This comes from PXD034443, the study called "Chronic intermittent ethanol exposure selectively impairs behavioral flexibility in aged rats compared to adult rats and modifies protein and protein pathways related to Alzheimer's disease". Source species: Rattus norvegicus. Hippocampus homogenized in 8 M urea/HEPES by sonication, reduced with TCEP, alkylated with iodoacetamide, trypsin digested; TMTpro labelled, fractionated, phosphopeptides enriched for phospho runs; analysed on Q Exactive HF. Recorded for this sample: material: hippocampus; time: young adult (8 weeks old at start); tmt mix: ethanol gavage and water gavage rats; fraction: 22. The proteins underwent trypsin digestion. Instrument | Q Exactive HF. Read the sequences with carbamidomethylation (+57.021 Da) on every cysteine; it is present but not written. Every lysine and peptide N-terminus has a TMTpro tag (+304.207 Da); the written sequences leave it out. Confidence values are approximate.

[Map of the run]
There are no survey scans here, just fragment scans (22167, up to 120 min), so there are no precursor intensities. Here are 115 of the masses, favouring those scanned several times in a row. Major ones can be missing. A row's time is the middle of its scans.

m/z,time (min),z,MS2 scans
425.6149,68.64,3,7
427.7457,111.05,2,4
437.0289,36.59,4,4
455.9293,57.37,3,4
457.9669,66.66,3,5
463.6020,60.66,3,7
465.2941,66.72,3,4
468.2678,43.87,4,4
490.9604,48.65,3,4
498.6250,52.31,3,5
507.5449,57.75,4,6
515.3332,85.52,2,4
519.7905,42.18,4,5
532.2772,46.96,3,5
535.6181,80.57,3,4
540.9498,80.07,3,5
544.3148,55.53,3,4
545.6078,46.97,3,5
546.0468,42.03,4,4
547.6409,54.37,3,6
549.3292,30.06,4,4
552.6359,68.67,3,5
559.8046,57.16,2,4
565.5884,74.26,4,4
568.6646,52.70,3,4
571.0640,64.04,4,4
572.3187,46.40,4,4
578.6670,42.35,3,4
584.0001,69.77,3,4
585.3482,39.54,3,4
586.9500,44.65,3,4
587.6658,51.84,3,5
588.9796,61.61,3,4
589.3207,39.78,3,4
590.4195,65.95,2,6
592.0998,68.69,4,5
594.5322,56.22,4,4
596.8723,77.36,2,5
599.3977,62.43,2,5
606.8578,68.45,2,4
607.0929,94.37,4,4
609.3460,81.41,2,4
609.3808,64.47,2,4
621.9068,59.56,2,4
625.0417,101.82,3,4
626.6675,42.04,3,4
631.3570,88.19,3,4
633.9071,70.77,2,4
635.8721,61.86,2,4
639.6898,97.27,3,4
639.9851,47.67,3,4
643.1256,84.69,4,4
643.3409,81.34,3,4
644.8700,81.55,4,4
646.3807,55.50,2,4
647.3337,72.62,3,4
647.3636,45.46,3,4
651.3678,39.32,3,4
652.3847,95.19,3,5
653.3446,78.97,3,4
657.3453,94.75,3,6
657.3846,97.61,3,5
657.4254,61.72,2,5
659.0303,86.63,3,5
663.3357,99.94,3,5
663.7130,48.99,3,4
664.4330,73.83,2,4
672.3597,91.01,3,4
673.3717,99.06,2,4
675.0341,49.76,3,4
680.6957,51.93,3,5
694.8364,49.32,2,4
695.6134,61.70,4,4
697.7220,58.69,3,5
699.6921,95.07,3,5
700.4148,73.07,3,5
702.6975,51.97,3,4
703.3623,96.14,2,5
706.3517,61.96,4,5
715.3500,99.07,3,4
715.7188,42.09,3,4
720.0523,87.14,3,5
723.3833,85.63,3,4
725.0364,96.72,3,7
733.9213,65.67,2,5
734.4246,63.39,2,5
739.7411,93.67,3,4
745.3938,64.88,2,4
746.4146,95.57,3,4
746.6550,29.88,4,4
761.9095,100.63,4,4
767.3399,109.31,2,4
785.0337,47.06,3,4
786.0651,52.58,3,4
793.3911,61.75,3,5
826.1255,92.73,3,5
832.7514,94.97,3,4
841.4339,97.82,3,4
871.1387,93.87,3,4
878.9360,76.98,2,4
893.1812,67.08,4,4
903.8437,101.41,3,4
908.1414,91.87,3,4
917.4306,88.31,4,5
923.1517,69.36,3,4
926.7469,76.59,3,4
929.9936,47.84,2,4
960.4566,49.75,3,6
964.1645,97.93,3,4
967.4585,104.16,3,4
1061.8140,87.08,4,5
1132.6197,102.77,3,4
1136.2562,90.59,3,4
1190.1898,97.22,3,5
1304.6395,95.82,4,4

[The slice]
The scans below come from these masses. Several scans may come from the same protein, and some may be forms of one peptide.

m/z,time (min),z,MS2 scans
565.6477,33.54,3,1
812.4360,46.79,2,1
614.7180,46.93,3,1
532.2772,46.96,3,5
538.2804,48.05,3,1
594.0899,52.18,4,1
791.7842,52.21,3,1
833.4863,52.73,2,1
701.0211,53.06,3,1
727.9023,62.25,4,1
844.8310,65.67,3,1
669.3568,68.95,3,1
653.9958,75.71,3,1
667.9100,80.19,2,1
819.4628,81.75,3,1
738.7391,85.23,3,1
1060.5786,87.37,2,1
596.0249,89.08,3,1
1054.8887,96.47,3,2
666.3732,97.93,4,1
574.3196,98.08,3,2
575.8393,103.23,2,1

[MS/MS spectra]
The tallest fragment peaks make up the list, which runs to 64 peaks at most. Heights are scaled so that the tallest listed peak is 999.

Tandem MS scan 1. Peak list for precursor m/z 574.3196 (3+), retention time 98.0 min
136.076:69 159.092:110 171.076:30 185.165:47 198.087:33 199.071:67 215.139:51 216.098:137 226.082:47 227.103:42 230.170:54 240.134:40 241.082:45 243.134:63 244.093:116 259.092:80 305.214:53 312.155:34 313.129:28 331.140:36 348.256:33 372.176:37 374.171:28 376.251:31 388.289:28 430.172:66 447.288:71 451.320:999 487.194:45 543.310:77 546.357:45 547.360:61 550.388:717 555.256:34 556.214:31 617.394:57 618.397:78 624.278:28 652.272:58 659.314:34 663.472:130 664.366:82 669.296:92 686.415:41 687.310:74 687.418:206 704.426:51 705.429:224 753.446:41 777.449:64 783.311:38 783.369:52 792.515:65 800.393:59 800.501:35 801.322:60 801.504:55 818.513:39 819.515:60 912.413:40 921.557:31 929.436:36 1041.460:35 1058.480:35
Call: unassigned

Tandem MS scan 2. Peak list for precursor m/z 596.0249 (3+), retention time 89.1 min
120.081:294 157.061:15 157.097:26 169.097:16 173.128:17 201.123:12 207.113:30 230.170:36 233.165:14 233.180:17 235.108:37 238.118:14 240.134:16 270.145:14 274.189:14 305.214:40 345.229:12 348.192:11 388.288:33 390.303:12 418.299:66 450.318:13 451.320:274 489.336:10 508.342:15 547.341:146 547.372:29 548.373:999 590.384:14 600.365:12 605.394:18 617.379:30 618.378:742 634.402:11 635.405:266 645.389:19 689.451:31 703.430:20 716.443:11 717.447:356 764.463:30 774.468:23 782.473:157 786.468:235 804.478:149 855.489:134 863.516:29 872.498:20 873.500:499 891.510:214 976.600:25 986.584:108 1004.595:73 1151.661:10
Call: LEAVSSLFSPK (prob. 0.99)
From: Serine--tRNA ligase, cytoplasmic (Sars1, A6HV03)
Peak annotations:
- 120.081: imm F
- 173.128: internal SL-CO
- 201.123: internal SL
- 207.113: internal FS-CO
- 235.108: internal FS
- 305.214: cleaved tag
- 348.192: internal SLF
- 390.303: a1
- 418.299: b1
- 451.320: y1
- 547.341: b2
- 548.373: y2
- 590.384: a3
- 600.365: b3-H2O
- 618.378: b3
- 635.405: y3
- 689.451: a4
- 717.447: b4
- 764.463: y4-H2O
- 782.473: y4
- 786.468: b5-H2O
- 804.478: b5
- 863.516: a6
- 873.500: b6-H2O
- 891.510: b6
- 976.600: a7
- 986.584: b7-H2O
- 1004.595: b7
- 1151.661: b8

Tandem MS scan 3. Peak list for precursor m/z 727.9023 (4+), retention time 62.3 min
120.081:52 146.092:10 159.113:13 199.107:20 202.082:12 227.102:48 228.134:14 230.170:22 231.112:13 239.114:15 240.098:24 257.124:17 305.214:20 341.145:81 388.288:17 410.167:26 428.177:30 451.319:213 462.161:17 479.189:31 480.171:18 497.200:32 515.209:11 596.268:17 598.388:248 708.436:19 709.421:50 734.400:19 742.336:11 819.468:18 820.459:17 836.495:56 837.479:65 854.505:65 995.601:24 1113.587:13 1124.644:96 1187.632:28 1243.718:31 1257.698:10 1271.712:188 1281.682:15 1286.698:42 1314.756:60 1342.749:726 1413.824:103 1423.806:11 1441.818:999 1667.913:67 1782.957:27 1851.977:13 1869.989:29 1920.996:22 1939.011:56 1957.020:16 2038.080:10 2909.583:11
Call: EKEEFAVPENSSVQQFK (prob. 0.99)
From: Ubiquilin-1 (Ubqln1, Q9JJP9)
Peak annotations:
- 120.081: imm F
- 199.107: internal PE-CO
- 202.082: internal NS
- 227.102: internal PE
- 228.134: internal VQ
- 257.124: internal QQ
- 305.214: cleaved tag
- 341.145: internal PEN
- 428.177: internal PENS
- 451.319: y1
- 515.209: internal PENSS
- 598.388: y2
- 708.436: y3-H2O
- 709.421: y3-NH3
- 836.495: y4-H2O
- 837.479: y4-NH3
- 854.505: y4
- 995.601: b3
- 1124.644: b4
- 1243.718: a5
- 1271.712: b5
- 1314.756: a6
- 1342.749: b6
- 1413.824: a7
- 1423.806: b7-H2O
- 1441.818: b7
- 1667.913: b9
- 1851.977: b11-NH3

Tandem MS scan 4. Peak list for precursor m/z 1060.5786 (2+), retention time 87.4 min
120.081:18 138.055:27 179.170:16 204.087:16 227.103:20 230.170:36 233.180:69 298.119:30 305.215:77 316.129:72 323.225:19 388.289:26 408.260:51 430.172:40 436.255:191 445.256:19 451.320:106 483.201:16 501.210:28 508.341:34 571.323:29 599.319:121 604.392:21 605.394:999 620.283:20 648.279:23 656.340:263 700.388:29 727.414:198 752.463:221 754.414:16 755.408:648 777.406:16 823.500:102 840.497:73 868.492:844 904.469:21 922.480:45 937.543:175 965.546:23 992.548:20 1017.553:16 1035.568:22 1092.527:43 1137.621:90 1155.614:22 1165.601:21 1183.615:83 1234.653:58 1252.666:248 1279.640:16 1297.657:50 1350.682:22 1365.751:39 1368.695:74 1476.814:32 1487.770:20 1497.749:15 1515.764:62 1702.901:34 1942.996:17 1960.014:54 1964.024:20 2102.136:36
Call: MYGVLPW(diox)NAFPGK (prob. 0.90)
From: Myelin proteolipid protein (Plp1, P60203)
Peak annotations:
- 120.081: imm F
- 305.215: cleaved tag
- 316.129: internal PW(diox)
- 408.260: a1
- 430.172: internal PW(diox)N
- 436.255: b1
- 451.320: y1
- 501.210: internal PW(diox)NA
- 508.341: y2
- 571.323: a2
- 599.319: b2
- 605.394: y3
- 648.279: internal PW(diox)NAF
- 656.340: b3
- 727.414: a4
- 752.463: y4
- 755.408: b4
- 823.500: y5
- 840.497: a5
- 868.492: b5
- 937.543: y6
- 965.546: b6
- 1155.614: y7
- 1165.601: b7-H2O
- 1183.615: b7
- 1252.666: y8
- 1279.640: b8-H2O
- 1297.657: b8
- 1350.682: b9-H2O
- 1365.751: y9
- 1368.695: b9
- 1487.770: a10
- 1497.749: b10-H2O
- 1515.764: b10

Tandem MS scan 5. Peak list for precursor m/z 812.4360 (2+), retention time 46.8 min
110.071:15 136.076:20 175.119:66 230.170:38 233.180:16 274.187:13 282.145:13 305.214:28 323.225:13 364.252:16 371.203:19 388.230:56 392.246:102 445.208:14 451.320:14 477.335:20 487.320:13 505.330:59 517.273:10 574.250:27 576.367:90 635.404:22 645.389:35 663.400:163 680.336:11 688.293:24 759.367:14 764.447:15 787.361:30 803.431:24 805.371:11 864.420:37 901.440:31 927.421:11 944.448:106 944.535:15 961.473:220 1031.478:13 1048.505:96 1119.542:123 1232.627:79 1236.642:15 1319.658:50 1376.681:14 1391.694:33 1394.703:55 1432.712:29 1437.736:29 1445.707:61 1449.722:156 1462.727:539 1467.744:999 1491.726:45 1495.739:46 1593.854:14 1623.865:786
Call: SIASPPSYENVR (prob. 0.99)
From: Rho-related GTP-binding protein RhoG (Rhog, Q32PX6)
Peak annotations:
- 136.076: imm Y
- 175.119: y1
- 274.187: y2
- 282.145: internal SPP
- 305.214: cleaved tag
- 364.252: a1
- 371.203: y3-NH3
- 388.230: y3
- 392.246: b1
- 445.208: internal PPSY
- 477.335: a2
- 487.320: b2-H2O
- 505.330: b2
- 517.273: y4
- 574.250: internal PPSYE
- 576.367: b3
- 635.404: a4
- 645.389: b4-H2O
- 663.400: b4
- 680.336: y5
- 688.293: internal PPSYEN
- 803.431: precursor-H2O^2
- 864.420: y7
- 944.448: y8-NH3
- 944.535: b7
- 961.473: y8
- 1031.478: y9-NH3
- 1048.505: y9
- 1119.542: y10
- 1232.627: y11
- 1236.642: b9
- 1623.865: precursor

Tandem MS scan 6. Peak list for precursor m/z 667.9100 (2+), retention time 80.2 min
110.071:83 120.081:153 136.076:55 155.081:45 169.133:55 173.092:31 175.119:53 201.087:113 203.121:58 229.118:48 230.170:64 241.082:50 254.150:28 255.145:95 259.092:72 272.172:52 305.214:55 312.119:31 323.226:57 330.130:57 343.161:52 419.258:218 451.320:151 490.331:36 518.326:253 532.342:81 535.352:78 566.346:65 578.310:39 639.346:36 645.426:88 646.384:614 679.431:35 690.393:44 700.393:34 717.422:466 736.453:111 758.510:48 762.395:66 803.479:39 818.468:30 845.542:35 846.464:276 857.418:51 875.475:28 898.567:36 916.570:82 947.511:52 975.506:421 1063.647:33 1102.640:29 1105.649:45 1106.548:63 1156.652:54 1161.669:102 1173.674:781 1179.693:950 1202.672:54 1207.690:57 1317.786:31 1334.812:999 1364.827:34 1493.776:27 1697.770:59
Call: NLILSAFPR (prob. 0.90)
From: CCR4-NOT transcription complex, subunit 1 (Cnot1, G3V7M0)
Peak annotations:
- 120.081: imm F
- 175.119: y1
- 255.145: y2-NH3
- 272.172: y2
- 305.214: cleaved tag
- 419.258: b1
- 532.342: b2
- 645.426: b3
- 690.393: y6
- 758.510: b4
- 803.479: y7
- 845.542: b5
- 898.567: b6-H2O
- 916.570: b6
- 1063.647: b7
- 1334.812: precursor

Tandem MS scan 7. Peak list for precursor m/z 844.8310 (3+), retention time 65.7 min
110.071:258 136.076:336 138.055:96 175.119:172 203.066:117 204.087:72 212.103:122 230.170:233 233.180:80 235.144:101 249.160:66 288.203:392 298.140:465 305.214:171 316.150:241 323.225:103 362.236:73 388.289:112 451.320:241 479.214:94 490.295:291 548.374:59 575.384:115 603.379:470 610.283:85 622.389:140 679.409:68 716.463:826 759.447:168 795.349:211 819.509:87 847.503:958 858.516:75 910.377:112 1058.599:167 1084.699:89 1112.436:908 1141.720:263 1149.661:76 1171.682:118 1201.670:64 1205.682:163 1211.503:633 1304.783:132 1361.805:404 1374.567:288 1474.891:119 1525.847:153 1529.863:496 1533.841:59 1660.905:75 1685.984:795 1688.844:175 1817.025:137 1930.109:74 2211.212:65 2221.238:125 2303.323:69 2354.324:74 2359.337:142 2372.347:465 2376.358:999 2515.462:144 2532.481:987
Call: GQILMPNIGYGSNKK (prob. 0.99)
From: Large ribosomal subunit protein eL32 (Rpl32, P62912)
Peak annotations:
- 136.076: imm Y
- 305.214: cleaved tag
- 362.236: b1
- 451.320: y1
- 490.295: b2
- 575.384: a3
- 603.379: b3
- 716.463: b4
- 819.509: a5
- 847.503: b5
- 1058.599: b7
- 1084.699: y4
- 1141.720: y5
- 1171.682: b8
- 1304.783: y6
- 1361.805: y7
- 1474.891: y8
- 1685.984: y10
- 1817.025: y11
- 1930.109: y12
- 2532.481: precursor

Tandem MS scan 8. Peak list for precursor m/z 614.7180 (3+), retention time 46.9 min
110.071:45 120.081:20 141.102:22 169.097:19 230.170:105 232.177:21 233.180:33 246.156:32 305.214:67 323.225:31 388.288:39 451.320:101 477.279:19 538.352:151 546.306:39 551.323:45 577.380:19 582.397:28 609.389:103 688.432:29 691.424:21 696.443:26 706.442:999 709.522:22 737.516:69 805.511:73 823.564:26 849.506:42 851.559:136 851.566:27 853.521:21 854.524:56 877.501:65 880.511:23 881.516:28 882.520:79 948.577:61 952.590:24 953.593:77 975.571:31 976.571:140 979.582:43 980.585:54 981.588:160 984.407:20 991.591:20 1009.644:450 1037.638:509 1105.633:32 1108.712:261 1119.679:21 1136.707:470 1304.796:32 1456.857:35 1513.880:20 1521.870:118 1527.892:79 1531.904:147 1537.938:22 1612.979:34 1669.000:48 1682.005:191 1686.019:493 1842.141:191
Call: KNWVPASK (prob. 0.99)
From: Homer protein homolog 2 (Homer2, O88801)
Peak annotations:
- 141.102: internal PA-CO
- 169.097: internal PA
- 305.214: cleaved tag
- 451.320: y1
- 538.352: y2
- 609.389: y3
- 688.432: y4-H2O
- 706.442: y4
- 709.522: a1
- 737.516: b1
- 805.511: y5
- 823.564: a2
- 851.559: b2
- 991.591: y6
- 1009.644: a3
- 1037.638: b3
- 1105.633: y7
- 1108.712: a4
- 1119.679: b4-NH3
- 1136.707: b4
- 1304.796: b6
- 1842.141: precursor

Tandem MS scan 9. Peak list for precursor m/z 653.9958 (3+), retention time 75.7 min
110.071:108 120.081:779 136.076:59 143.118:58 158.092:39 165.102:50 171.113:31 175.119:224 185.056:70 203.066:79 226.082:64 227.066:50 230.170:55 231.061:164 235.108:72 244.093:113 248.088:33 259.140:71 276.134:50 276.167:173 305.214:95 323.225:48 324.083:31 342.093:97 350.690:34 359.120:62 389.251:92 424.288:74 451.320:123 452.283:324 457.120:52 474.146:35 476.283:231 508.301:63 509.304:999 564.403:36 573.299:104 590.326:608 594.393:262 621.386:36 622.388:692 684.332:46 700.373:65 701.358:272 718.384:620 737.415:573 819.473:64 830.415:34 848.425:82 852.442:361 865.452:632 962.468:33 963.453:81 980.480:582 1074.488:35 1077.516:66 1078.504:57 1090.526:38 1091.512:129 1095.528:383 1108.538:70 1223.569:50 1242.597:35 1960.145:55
Call: FGIDDQDFQNSLTR (prob. 0.99)
From: Phosphatidylinositol 5-phosphate 4-kinase type-2 alpha (Pip4k2a, Q9R0I8)
Peak annotations:
- 120.081: imm F
- 143.118: internal GI-CO
- 158.092: y1-NH3
- 171.113: internal GI
- 175.119: y1
- 203.066: internal DD-CO
- 231.061: internal DD
- 244.093: internal DQ
- 259.140: y2-NH3
- 276.134: internal FQ
- 276.167: y2
- 305.214: cleaved tag
- 350.690: y6-H2O^2
- 359.120: internal DDQ
- 389.251: y3
- 424.288: a1
- 452.283: b1
- 474.146: internal DDQD
- 476.283: y4
- 509.304: b2
- 573.299: y5-NH3
- 590.326: y5
- 594.393: a3
- 622.388: b3
- 700.373: y6-H2O
- 701.358: y6-NH3
- 718.384: y6
- 737.415: b4
- 848.425: y7-NH3
- 852.442: b5
- 865.452: y7
- 962.468: y8-H2O
- 963.453: y8-NH3
- 980.480: y8
- 1077.516: b7-H2O
- 1078.504: b7-NH3
- 1090.526: y9-H2O
- 1091.512: y9-NH3
- 1095.528: b7
- 1108.538: y9
- 1223.569: y10
- 1242.597: b8

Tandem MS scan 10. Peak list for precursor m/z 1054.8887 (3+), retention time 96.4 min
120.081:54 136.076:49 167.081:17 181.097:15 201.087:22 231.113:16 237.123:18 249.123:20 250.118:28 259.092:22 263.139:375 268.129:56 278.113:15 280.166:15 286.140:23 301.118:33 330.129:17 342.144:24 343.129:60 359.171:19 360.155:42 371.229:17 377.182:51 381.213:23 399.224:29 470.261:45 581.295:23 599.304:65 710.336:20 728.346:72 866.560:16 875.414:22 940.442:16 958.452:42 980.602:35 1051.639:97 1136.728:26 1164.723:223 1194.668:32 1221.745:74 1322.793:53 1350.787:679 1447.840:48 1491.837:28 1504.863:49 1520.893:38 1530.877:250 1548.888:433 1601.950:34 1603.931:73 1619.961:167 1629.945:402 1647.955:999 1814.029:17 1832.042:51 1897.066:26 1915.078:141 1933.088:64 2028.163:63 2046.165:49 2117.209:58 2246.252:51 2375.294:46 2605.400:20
Call: EKNAIGEPTVPSTLAEEFTYNPF (prob. 0.99)
From: Hydroxyacylglutathione hydrolase, mitochondrial (Hagh, O35952)
Peak annotations:
- 120.081: imm F
- 136.076: imm Y
- 201.087: internal AE
- 231.113: internal FT-H2O
- 249.123: internal FT
- 250.118: internal YN-CO
- 259.092: internal EE
- 263.139: y2
- 268.129: internal PST-H2O
- 278.113: internal YN
- 286.140: internal PST
- 330.129: internal AEE
- 359.171: y3-H2O
- 360.155: y3-NH3
- 377.182: y3
- 399.224: internal PSTL
- 470.261: internal PSTLA
- 599.304: internal PSTLAE
- 866.560: b2
- 980.602: b3
- 1051.639: b4
- 1136.728: a5
- 1164.723: b5
- 1221.745: b6
- 1322.793: a7
- 1350.787: b7
- 1447.840: b8
- 1520.893: a9
- 1530.877: b9-H2O
- 1548.888: b9
- 1619.961: a10
- 1629.945: b10-H2O
- 1647.955: b10
- 1814.029: b12-H2O
- 1832.042: b12
- 1915.078: b13-H2O
- 1933.088: b13
- 2028.163: b14-H2O
- 2046.165: b14
- 2117.209: b15
- 2246.252: b16
- 2375.294: b17
- 2605.400: b19-H2O

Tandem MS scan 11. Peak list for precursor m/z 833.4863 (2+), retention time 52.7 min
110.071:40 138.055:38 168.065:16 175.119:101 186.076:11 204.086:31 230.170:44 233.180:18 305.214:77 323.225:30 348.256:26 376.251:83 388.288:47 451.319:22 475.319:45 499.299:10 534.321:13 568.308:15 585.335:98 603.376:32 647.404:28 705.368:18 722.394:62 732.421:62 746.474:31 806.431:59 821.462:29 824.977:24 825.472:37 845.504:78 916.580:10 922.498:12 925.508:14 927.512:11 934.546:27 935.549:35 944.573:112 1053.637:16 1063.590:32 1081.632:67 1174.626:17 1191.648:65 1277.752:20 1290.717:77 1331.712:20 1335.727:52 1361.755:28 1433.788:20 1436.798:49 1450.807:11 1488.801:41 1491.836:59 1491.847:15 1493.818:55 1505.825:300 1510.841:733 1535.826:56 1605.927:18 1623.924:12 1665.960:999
Call: AVQELVHPVVDR (prob. 0.99)
From: CCR4-NOT transcription complex, subunit 1 (Cnot1, G3V7M0)
Peak annotations:
- 110.071: imm H
- 175.119: y1
- 305.214: cleaved tag
- 348.256: a1
- 376.251: b1
- 475.319: b2
- 568.308: y5-NH3
- 585.335: y5
- 603.376: b3
- 705.368: y6-NH3
- 722.394: y6
- 732.421: b4
- 821.462: y7
- 824.977: precursor-NH3^2
- 825.472: precursor-NH3^2 M+1
- 845.504: b5
- 916.580: a6
- 934.546: y8
- 944.573: b6
- 1053.637: a7
- 1063.590: y9
- 1081.632: b7
- 1174.626: y10-NH3
- 1191.648: y10
- 1277.752: b9
- 1290.717: y11
- 1491.847: b11
- 1665.960: precursor

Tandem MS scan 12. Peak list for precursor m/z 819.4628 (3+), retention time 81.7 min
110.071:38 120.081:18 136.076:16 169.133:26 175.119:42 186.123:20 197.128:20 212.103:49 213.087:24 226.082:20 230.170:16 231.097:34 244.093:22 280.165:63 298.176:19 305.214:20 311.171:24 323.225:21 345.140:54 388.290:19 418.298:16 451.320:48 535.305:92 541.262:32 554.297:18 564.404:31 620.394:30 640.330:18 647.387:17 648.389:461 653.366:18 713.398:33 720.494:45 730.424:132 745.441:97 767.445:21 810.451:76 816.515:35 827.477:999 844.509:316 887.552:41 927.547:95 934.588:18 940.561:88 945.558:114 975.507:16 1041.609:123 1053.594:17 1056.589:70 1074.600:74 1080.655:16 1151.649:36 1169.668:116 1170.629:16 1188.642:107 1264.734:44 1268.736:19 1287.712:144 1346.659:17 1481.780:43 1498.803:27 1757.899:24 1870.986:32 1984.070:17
Call: TELPVTENVQTIPPPYVVR (prob. 0.99)
From: BRISC and BRCA1-A complex member 1 (Babam1, Q5XIJ6)
Peak annotations:
- 136.076: imm Y
- 169.133: internal PV-CO
- 175.119: y1
- 197.128: internal PV
- 213.087: internal TE-H2O
- 226.082: internal EN-H2O
- 231.097: internal TE
- 244.093: internal EN
- 280.165: internal PVT-H2O
- 298.176: internal PVT
- 305.214: cleaved tag
- 345.140: internal TEN
- 535.305: b2
- 541.262: internal PVTEN
- 554.297: internal PPPYV
- 620.394: a3
- 640.330: internal PVTENV
- 648.389: b3
- 653.366: internal PPPYVV
- 713.398: y6-NH3
- 730.424: y6
- 745.441: b4
- 810.451: y7-NH3
- 816.515: a5
- 827.477: y7
- 844.509: b5
- 927.547: b6-H2O
- 940.561: y8
- 945.558: b6
- 1041.609: y9
- 1056.589: b7-H2O
- 1074.600: b7
- 1151.649: y10-H2O
- 1169.668: y10
- 1170.629: b8-H2O
- 1188.642: b8
- 1268.736: y11
- 1287.712: b9
- 1498.803: b11-H2O

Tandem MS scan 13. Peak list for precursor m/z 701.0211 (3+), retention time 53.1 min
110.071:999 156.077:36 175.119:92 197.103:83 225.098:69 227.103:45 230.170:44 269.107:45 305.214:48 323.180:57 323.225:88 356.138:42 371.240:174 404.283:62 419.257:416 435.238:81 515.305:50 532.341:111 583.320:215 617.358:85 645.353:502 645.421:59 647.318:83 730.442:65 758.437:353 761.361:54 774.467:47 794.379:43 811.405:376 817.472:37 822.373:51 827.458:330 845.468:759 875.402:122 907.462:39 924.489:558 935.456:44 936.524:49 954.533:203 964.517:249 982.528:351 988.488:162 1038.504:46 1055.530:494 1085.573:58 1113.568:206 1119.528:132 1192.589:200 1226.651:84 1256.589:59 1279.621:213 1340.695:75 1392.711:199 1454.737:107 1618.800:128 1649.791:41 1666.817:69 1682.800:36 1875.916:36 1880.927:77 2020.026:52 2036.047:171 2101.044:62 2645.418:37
Call: NPEISHMLNNPDIM(ox)R (prob. 0.99)
From: Ubiquilin-1 (Ubqln1, Q9JJP9) (or a close relative)
Peak annotations:
- 110.071: imm H
- 175.119: y1
- 197.103: internal SH-CO
- 225.098: internal SH
- 227.103: internal PE
- 269.107: internal HM
- 305.214: cleaved tag
- 356.138: internal SHM
- 371.240: y3-CH4SO
- 419.257: b1
- 435.238: y3
- 583.320: y5-CH4SO
- 617.358: a3
- 645.353: b3
- 647.318: y5
- 730.442: a4
- 758.437: b4
- 761.361: y6
- 811.405: y7-CH4SO
- 817.472: a5
- 827.458: b5-H2O
- 845.468: b5
- 875.402: y7
- 924.489: y8-CH4SO
- 954.533: a6
- 964.517: b6-H2O
- 982.528: b6
- 988.488: y8
- 1055.530: y9-CH4SO
- 1085.573: a7
- 1113.568: b7
- 1119.528: y9
- 1192.589: y10-CH4SO
- 1226.651: b8
- 1256.589: y10
- 1279.621: y11-CH4SO
- 1340.695: b9
- 1392.711: y12-CH4SO
- 1454.737: b10
- 1618.800: y14-CH4SO
- 1649.791: b12-NH3
- 1666.817: b12
- 1682.800: y14
- 2101.044: precursor

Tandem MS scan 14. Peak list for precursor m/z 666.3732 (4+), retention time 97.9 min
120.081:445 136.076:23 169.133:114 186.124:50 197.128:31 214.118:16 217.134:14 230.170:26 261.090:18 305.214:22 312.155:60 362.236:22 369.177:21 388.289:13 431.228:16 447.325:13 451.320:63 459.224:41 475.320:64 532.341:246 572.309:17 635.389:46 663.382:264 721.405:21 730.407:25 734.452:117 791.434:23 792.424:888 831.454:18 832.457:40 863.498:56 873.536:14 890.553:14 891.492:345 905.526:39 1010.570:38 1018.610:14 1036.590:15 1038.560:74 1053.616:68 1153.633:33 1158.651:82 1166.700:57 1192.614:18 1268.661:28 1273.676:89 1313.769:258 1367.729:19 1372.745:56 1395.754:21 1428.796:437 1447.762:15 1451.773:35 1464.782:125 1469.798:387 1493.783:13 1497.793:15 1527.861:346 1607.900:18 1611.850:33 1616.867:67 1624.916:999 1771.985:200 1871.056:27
Call: GLGMEVFPVDFIYRPWK (prob. 0.99)
From: CCR4-NOT transcription complex, subunit 1 (Cnot1, G3V7M0)
Peak annotations:
- 120.081: imm F
- 136.076: imm Y
- 169.133: internal PV-CO
- 197.128: internal PV
- 261.090: internal ME
- 305.214: cleaved tag
- 312.155: internal PVD
- 362.236: b1
- 447.325: a2
- 451.320: y1
- 459.224: internal FPVD
- 475.320: b2
- 532.341: b3
- 572.309: internal PVDFI
- 635.389: a4
- 663.382: b4
- 734.452: y3
- 792.424: b5
- 863.498: a6
- 890.553: y4
- 891.492: b6
- 1010.570: a7
- 1036.590: y5-NH3
- 1038.560: b7
- 1053.616: y5
- 1166.700: y6
- 1313.769: y7
- 1428.796: y8
- 1527.861: y9
- 1607.900: y10-NH3
- 1624.916: y10
- 1771.985: y11
- 1871.056: y12

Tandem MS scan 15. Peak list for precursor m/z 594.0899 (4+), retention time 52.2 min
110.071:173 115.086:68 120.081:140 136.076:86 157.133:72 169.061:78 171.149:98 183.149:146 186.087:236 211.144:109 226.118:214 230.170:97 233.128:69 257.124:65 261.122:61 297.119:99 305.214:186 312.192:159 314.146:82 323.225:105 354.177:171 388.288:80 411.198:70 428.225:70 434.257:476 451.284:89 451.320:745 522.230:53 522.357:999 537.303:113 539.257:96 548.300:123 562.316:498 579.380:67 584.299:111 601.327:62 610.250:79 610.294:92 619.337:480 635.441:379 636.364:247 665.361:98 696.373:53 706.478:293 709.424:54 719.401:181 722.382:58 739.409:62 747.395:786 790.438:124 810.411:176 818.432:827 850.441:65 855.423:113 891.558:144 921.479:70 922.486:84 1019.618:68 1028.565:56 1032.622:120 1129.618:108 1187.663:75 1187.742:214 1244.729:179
Call: EQGQAPITPQQGQALAK (prob. 0.99)
From: Rho-related GTP-binding protein RhoG (Rhog, Q32PX6)
Peak annotations:
- 183.149: internal PI-CO
- 186.087: internal QG
- 211.144: internal PI
- 226.118: internal PQ
- 257.124: internal QQ
- 305.214: cleaved tag
- 312.192: internal PIT
- 314.146: internal QGQ
- 354.177: internal PQQ
- 411.198: internal PQQG
- 434.257: b1
- 451.320: y1
- 522.357: y2
- 537.303: internal PITPQ
- 539.257: internal PQQGQ
- 562.316: b2
- 601.327: b3-H2O
- 610.294: internal PQQGQA
- 619.337: b3
- 635.441: y3
- 665.361: internal PITPQQ
- 706.478: y4
- 719.401: a4
- 747.395: b4
- 790.438: a5
- 818.432: b5
- 891.558: y6
- 1019.618: y7
- 1028.565: b7
- 1129.618: b8
- 1244.729: y9

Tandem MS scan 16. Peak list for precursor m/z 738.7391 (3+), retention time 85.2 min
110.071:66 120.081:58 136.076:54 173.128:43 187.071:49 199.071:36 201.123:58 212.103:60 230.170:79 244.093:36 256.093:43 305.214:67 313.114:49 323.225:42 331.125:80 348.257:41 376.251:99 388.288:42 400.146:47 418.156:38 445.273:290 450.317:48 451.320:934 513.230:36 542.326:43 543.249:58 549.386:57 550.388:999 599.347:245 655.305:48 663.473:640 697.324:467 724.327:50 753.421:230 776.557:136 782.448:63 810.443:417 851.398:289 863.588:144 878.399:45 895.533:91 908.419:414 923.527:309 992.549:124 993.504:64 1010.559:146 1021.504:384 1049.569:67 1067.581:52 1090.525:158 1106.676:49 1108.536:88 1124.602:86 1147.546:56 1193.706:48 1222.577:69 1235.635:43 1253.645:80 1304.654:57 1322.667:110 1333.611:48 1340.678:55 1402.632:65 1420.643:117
Call: unidentified

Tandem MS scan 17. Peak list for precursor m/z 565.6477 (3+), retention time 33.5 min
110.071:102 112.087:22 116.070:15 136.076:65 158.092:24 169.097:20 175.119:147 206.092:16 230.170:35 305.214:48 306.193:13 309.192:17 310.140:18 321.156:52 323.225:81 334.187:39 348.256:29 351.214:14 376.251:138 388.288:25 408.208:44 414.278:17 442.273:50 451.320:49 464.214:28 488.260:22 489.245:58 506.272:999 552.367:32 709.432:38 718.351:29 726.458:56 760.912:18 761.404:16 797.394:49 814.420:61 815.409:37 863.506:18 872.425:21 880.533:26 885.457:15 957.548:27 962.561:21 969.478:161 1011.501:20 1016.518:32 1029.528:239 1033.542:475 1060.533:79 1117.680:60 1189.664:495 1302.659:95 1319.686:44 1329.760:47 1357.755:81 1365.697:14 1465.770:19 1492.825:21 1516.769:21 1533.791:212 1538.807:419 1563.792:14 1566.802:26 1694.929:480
Call: APPRPGPPDPAYR (prob. 0.99)
From: Transmembrane protein 198 (Tmem198, A6JW38)
Peak annotations:
- 112.087: imm R-NH3
- 136.076: imm Y
- 158.092: y1-NH3
- 169.097: internal PA
- 175.119: y1
- 305.214: cleaved tag
- 310.140: internal PPD
- 321.156: y2-NH3
- 348.256: a1
- 351.214: internal PPR
- 376.251: b1
- 408.208: y7^2
- 464.214: internal PGPPD
- 488.260: y4-H2O
- 489.245: y4-NH3
- 506.272: y4
- 709.432: b4-NH3
- 718.351: y6
- 726.458: b4
- 760.912: b12^2
- 797.394: y7-H2O
- 815.409: y7
- 863.506: b6-NH3
- 872.425: y8
- 880.533: b6
- 969.478: y9
- 1189.664: b9
- 1302.659: y12-NH3
- 1319.686: y12
- 1329.760: a11
- 1357.755: b11
- 1694.929: precursor

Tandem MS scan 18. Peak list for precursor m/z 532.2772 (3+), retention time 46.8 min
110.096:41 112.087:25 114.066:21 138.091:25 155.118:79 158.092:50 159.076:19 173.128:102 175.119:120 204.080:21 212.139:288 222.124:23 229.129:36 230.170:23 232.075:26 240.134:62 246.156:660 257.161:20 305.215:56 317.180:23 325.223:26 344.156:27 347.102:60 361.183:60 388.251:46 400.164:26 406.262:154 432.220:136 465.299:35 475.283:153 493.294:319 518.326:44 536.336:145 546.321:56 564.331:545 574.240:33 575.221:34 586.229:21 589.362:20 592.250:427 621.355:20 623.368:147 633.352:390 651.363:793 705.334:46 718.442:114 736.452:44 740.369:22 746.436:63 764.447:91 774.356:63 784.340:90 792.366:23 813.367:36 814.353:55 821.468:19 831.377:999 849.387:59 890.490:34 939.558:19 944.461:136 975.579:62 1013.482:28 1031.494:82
Call: TSASIGS(-h2o)LCADAR (prob. 0.90)
From: Myelin proteolipid protein (Plp1, P60203)
Peak annotations:
- 112.087: imm R-NH3
- 158.092: y1-NH3
- 159.076: internal SA
- 175.119: y1
- 204.080: internal CA-CO
- 222.124: internal IGS(-h2o)-H2O
- 229.129: y2-NH3
- 232.075: internal CA
- 240.134: internal IGS(-h2o)
- 246.156: y2
- 305.215: cleaved tag
- 344.156: y3-NH3
- 347.102: internal CAD
- 361.183: y3
- 400.164: internal GS(-h2o)LC
- 406.262: b1
- 432.220: y4
- 465.299: a2
- 475.283: b2-H2O
- 493.294: b2
- 536.336: a3
- 546.321: b3-H2O
- 564.331: b3
- 574.240: y5-H2O
- 575.221: y5-NH3
- 592.250: y5
- 623.368: a4
- 633.352: b4-H2O
- 651.363: b4
- 705.334: y6
- 736.452: a5
- 746.436: b5-H2O
- 764.447: b5
- 774.356: y7
- 813.367: y8-H2O
- 814.353: y8-NH3
- 821.468: b6
- 831.377: y8
- 890.490: b7
- 944.461: y9
- 1013.482: y10-H2O
- 1031.494: y10

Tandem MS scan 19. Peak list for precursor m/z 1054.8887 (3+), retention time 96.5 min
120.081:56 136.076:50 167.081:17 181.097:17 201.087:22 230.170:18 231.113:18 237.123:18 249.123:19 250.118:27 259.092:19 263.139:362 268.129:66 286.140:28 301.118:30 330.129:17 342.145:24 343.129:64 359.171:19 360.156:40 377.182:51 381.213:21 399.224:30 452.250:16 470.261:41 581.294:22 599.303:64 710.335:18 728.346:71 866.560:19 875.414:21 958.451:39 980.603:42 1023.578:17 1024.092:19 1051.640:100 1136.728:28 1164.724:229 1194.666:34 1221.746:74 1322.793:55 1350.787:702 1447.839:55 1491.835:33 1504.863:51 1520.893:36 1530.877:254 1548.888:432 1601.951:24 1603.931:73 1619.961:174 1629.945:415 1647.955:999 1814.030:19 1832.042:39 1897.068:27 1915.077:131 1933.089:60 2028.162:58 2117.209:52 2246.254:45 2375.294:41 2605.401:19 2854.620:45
The same precursor as scan 10 and at about the same time. Shared peaks include scan 10's b10, b12, b13, b15, b16, b17, y2 and y3.
Call: EKNAIGEPTVPSTLAEEFTYNPF (prob. 0.99)
From: Hydroxyacylglutathione hydrolase, mitochondrial (Hagh, O35952)
Peak annotations:
- 120.081: imm F
- 136.076: imm Y
- 201.087: internal AE
- 231.113: internal FT-H2O
- 249.123: internal FT
- 259.092: internal EE
- 263.139: y2
- 268.129: internal PST-H2O
- 286.140: internal PST
- 330.129: internal AEE
- 359.171: y3-H2O
- 360.156: y3-NH3
- 377.182: y3
- 399.224: internal PSTL
- 470.261: internal PSTLA
- 599.303: internal PSTLAE
- 866.560: b2
- 980.603: b3
- 1051.640: b4
- 1136.728: a5
- 1164.724: b5
- 1221.746: b6
- 1322.793: a7
- 1350.787: b7
- 1447.839: b8
- 1520.893: a9
- 1530.877: b9-H2O
- 1548.888: b9
- 1619.961: a10
- 1629.945: b10-H2O
- 1647.955: b10
- 1814.030: b12-H2O
- 1832.042: b12
- 1915.077: b13-H2O
- 1933.089: b13
- 2028.162: b14-H2O
- 2117.209: b15
- 2246.254: b16
- 2375.294: b17
- 2605.401: b19-H2O

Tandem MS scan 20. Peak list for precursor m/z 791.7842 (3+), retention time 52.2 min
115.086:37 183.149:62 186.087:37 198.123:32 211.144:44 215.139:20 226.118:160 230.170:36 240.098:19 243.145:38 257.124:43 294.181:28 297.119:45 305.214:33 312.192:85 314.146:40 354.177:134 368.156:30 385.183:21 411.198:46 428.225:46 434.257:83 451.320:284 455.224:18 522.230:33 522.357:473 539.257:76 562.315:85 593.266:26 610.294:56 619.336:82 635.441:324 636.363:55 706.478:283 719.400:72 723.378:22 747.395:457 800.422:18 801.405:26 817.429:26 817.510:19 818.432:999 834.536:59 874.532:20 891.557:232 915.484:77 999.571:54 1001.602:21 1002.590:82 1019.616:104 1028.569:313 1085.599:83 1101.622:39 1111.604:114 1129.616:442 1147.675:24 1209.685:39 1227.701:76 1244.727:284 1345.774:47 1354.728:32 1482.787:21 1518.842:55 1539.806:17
Same neutral mass as scan 15, at another charge and at about the same time. Recurring here: scan 15's b8, y1, y2, y3, y4, y6, y7 and y9.
Call: EQGQAPITPQQGQALAK (prob. 0.99)
From: Rho-related GTP-binding protein RhoG (Rhog, Q32PX6)
Peak annotations:
- 183.149: internal PI-CO
- 186.087: internal QG
- 198.123: internal PQ-CO
- 211.144: internal PI
- 215.139: internal IT
- 226.118: internal PQ
- 257.124: internal QQ
- 294.181: internal PIT-H2O
- 305.214: cleaved tag
- 312.192: internal PIT
- 314.146: internal QGQ
- 354.177: internal PQQ
- 385.183: internal QGQA
- 411.198: internal PQQG
- 434.257: b1
- 451.320: y1
- 455.224: internal TPQQ
- 522.357: y2
- 539.257: internal PQQGQ
- 562.315: b2
- 610.294: internal PQQGQA
- 619.336: b3
- 635.441: y3
- 706.478: y4
- 719.400: a4
- 747.395: b4
- 800.422: b5-H2O
- 801.405: b5-NH3
- 817.510: y5-NH3
- 818.432: b5
- 834.536: y5
- 874.532: y6-NH3
- 891.557: y6
- 915.484: b6
- 1002.590: y7-NH3
- 1019.616: y7
- 1028.569: b7
- 1101.622: a8
- 1111.604: b8-H2O
- 1129.616: b8
- 1147.675: y8
- 1227.701: y9-NH3
- 1244.727: y9
- 1345.774: y10
- 1354.728: b10
- 1482.787: b11
- 1539.806: b12

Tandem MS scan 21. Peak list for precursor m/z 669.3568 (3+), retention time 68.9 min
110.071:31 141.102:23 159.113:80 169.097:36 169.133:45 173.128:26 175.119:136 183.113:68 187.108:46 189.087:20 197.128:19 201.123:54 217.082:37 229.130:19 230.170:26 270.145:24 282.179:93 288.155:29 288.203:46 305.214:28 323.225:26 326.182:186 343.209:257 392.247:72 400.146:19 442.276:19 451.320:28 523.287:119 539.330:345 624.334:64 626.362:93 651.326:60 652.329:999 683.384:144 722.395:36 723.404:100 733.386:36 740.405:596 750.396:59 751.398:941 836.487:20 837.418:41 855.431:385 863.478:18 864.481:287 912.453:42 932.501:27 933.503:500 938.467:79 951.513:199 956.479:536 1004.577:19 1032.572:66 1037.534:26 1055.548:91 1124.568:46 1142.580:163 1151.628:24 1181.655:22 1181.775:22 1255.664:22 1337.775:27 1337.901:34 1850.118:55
Call: SMEVLSVTDGGSPVPAR (prob. 0.99)
From: BR serine/threonine kinase 2 (Brsk2, A0A8I6ABA6)
Peak annotations:
- 141.102: internal PA-CO
- 159.113: internal SV-CO
- 169.097: internal PA
- 169.133: internal PV-CO
- 173.128: internal LS-CO
- 175.119: y1
- 183.113: internal LS-H2O
- 187.108: internal SV
- 189.087: internal TD-CO
- 197.128: internal PV
- 201.123: internal LS
- 217.082: internal TD
- 229.130: y2-NH3
- 270.145: internal SVT-H2O
- 288.155: internal SVT
- 305.214: cleaved tag
- 326.182: y3-NH3
- 343.209: y3
- 392.247: b1
- 442.276: y4
- 523.287: b2
- 539.330: y5
- 624.334: a3
- 626.362: y6
- 652.329: b3
- 683.384: y7
- 722.395: y8-H2O
- 723.404: a4
- 733.386: b4-H2O
- 740.405: y8
- 751.398: b4
- 836.487: a5
- 837.418: y9-H2O
- 855.431: y9
- 864.481: b5
- 933.503: b6-H2O
- 938.467: y10-H2O
- 951.513: b6
- 956.479: y10
- 1032.572: b7-H2O
- 1037.534: y11-H2O
- 1055.548: y11
- 1124.568: y12-H2O
- 1142.580: y12
- 1151.628: b8
- 1255.664: y13

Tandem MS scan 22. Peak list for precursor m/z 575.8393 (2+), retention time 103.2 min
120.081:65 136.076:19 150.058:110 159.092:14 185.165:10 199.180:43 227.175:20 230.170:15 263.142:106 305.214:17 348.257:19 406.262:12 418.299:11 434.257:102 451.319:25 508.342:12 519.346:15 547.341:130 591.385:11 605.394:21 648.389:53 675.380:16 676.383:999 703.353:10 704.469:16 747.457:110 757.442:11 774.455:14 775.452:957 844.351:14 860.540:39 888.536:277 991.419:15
Call: ELEVLLM (prob. 0.99)
From: Large ribosomal subunit protein eL32 (Rpl32, P62912)
Peak annotations:
- 150.058: y1
- 199.180: internal LL-CO
- 227.175: internal LL
- 263.142: y2
- 305.214: cleaved tag
- 406.262: a1
- 434.257: b1
- 519.346: a2
- 547.341: b2
- 648.389: a3
- 676.383: b3
- 747.457: a4
- 757.442: b4-H2O
- 775.452: b4
- 860.540: a5
- 888.536: b5

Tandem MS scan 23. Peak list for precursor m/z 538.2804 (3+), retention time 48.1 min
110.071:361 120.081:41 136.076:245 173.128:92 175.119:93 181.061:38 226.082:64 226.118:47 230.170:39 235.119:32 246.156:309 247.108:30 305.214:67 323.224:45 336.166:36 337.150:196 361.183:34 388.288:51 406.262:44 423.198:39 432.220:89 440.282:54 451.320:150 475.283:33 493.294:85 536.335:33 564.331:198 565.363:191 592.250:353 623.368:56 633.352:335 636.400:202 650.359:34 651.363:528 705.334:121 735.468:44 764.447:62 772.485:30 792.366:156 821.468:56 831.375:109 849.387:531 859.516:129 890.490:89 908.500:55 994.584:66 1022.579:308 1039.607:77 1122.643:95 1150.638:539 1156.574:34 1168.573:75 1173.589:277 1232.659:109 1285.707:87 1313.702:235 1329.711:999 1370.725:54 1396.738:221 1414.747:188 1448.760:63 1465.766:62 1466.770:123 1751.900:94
Compared with scan 18, this peptide measures about 18.01 Da heavier. Shared peaks include that scan's b5, b6, y1, y2, y3, y4, y5 and y6. Shifted by that mass: that scan's b7 to 908.500, y7 to 792.366, y8 to 849.387.
Call: TSASIGSLCADAR (prob. 0.99)
From: Myelin proteolipid protein (Plp1, P60203)
Peak annotations:
- 175.119: y1
- 246.156: y2
- 305.214: cleaved tag
- 361.183: y3
- 406.262: b1
- 432.220: y4
- 475.283: b2-H2O
- 493.294: b2
- 536.335: a3
- 564.331: b3
- 592.250: y5
- 623.368: a4
- 633.352: b4-H2O
- 651.363: b4
- 705.334: y6
- 764.447: b5
- 792.366: y7
- 821.468: b6
- 831.375: y8-H2O
- 849.387: y8
- 890.490: b7-H2O
- 908.500: b7

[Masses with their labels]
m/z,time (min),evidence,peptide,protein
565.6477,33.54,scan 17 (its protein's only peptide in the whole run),APPRPGPPDPAYR,Tmem198 (rests on one peptide)
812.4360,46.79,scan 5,SIASPPSYENVR,Rhog
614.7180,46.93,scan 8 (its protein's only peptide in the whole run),KNWVPASK,Homer2 (rests on one peptide)
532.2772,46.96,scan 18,TSASIGS(-h2o)LCADAR,Plp1
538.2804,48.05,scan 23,TSASIGSLCADAR,Plp1
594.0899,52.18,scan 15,EQGQAPITPQQGQALAK,Rhog
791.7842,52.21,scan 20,EQGQAPITPQQGQALAK,Rhog
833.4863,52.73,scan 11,AVQELVHPVVDR,Cnot1
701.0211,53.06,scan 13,NPEISHMLNNPDIM(ox)R,Ubqln1 (or a close relative)
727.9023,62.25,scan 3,EKEEFAVPENSSVQQFK,Ubqln1
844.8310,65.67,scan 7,GQILMPNIGYGSNKK,Rpl32
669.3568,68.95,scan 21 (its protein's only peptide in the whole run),SMEVLSVTDGGSPVPAR,Brsk2 (rests on one peptide)
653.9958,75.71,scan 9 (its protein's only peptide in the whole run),FGIDDQDFQNSLTR,Pip4k2a (rests on one peptide)
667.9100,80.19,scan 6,NLILSAFPR,Cnot1
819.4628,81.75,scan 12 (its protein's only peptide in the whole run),TELPVTENVQTIPPPYVVR,Babam1 (rests on one peptide)
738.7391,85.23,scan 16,unknown,-
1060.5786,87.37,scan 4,MYGVLPW(diox)NAFPGK,Plp1
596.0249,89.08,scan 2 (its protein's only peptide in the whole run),LEAVSSLFSPK,Sars1 (rests on one peptide)
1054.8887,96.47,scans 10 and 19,EKNAIGEPTVPSTLAEEFTYNPF,Hagh
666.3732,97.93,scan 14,GLGMEVFPVDFIYRPWK,Cnot1
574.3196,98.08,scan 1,unknown,-
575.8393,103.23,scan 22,ELEVLLM,Rpl32

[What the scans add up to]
- Scans 3 and 13: 2 peptides of Ubiquilin-1 (Ubqln1, Q9JJP9). These scans cover residues 37-53 and 213-227 of its 582 residues. 1 of the peptides could also come from a close relative.
- Scans 4, 18 and 23: 2 peptides of Myelin proteolipid protein (Plp1, P60203). These scans cover residues 193-218 of its 277 residues.
- Scans 5, 15 and 20: 2 peptides of Rho-related GTP-binding protein RhoG (Rhog, Q32PX6). These scans cover residues 83-94 and 131-147 of its 191 residues.
- Scans 6, 11 and 14: 3 peptides of CCR4-NOT transcription complex, subunit 1 (Cnot1, G3V7M0). These scans cover residues 384-400, 1400-1411 and 2130-2138 of its 2376 residues.
- Scans 7 and 22: 2 peptides of Large ribosomal subunit protein eL32 (Rpl32, P62912). These scans cover residues 51-65 and 84-90 of its 135 residues.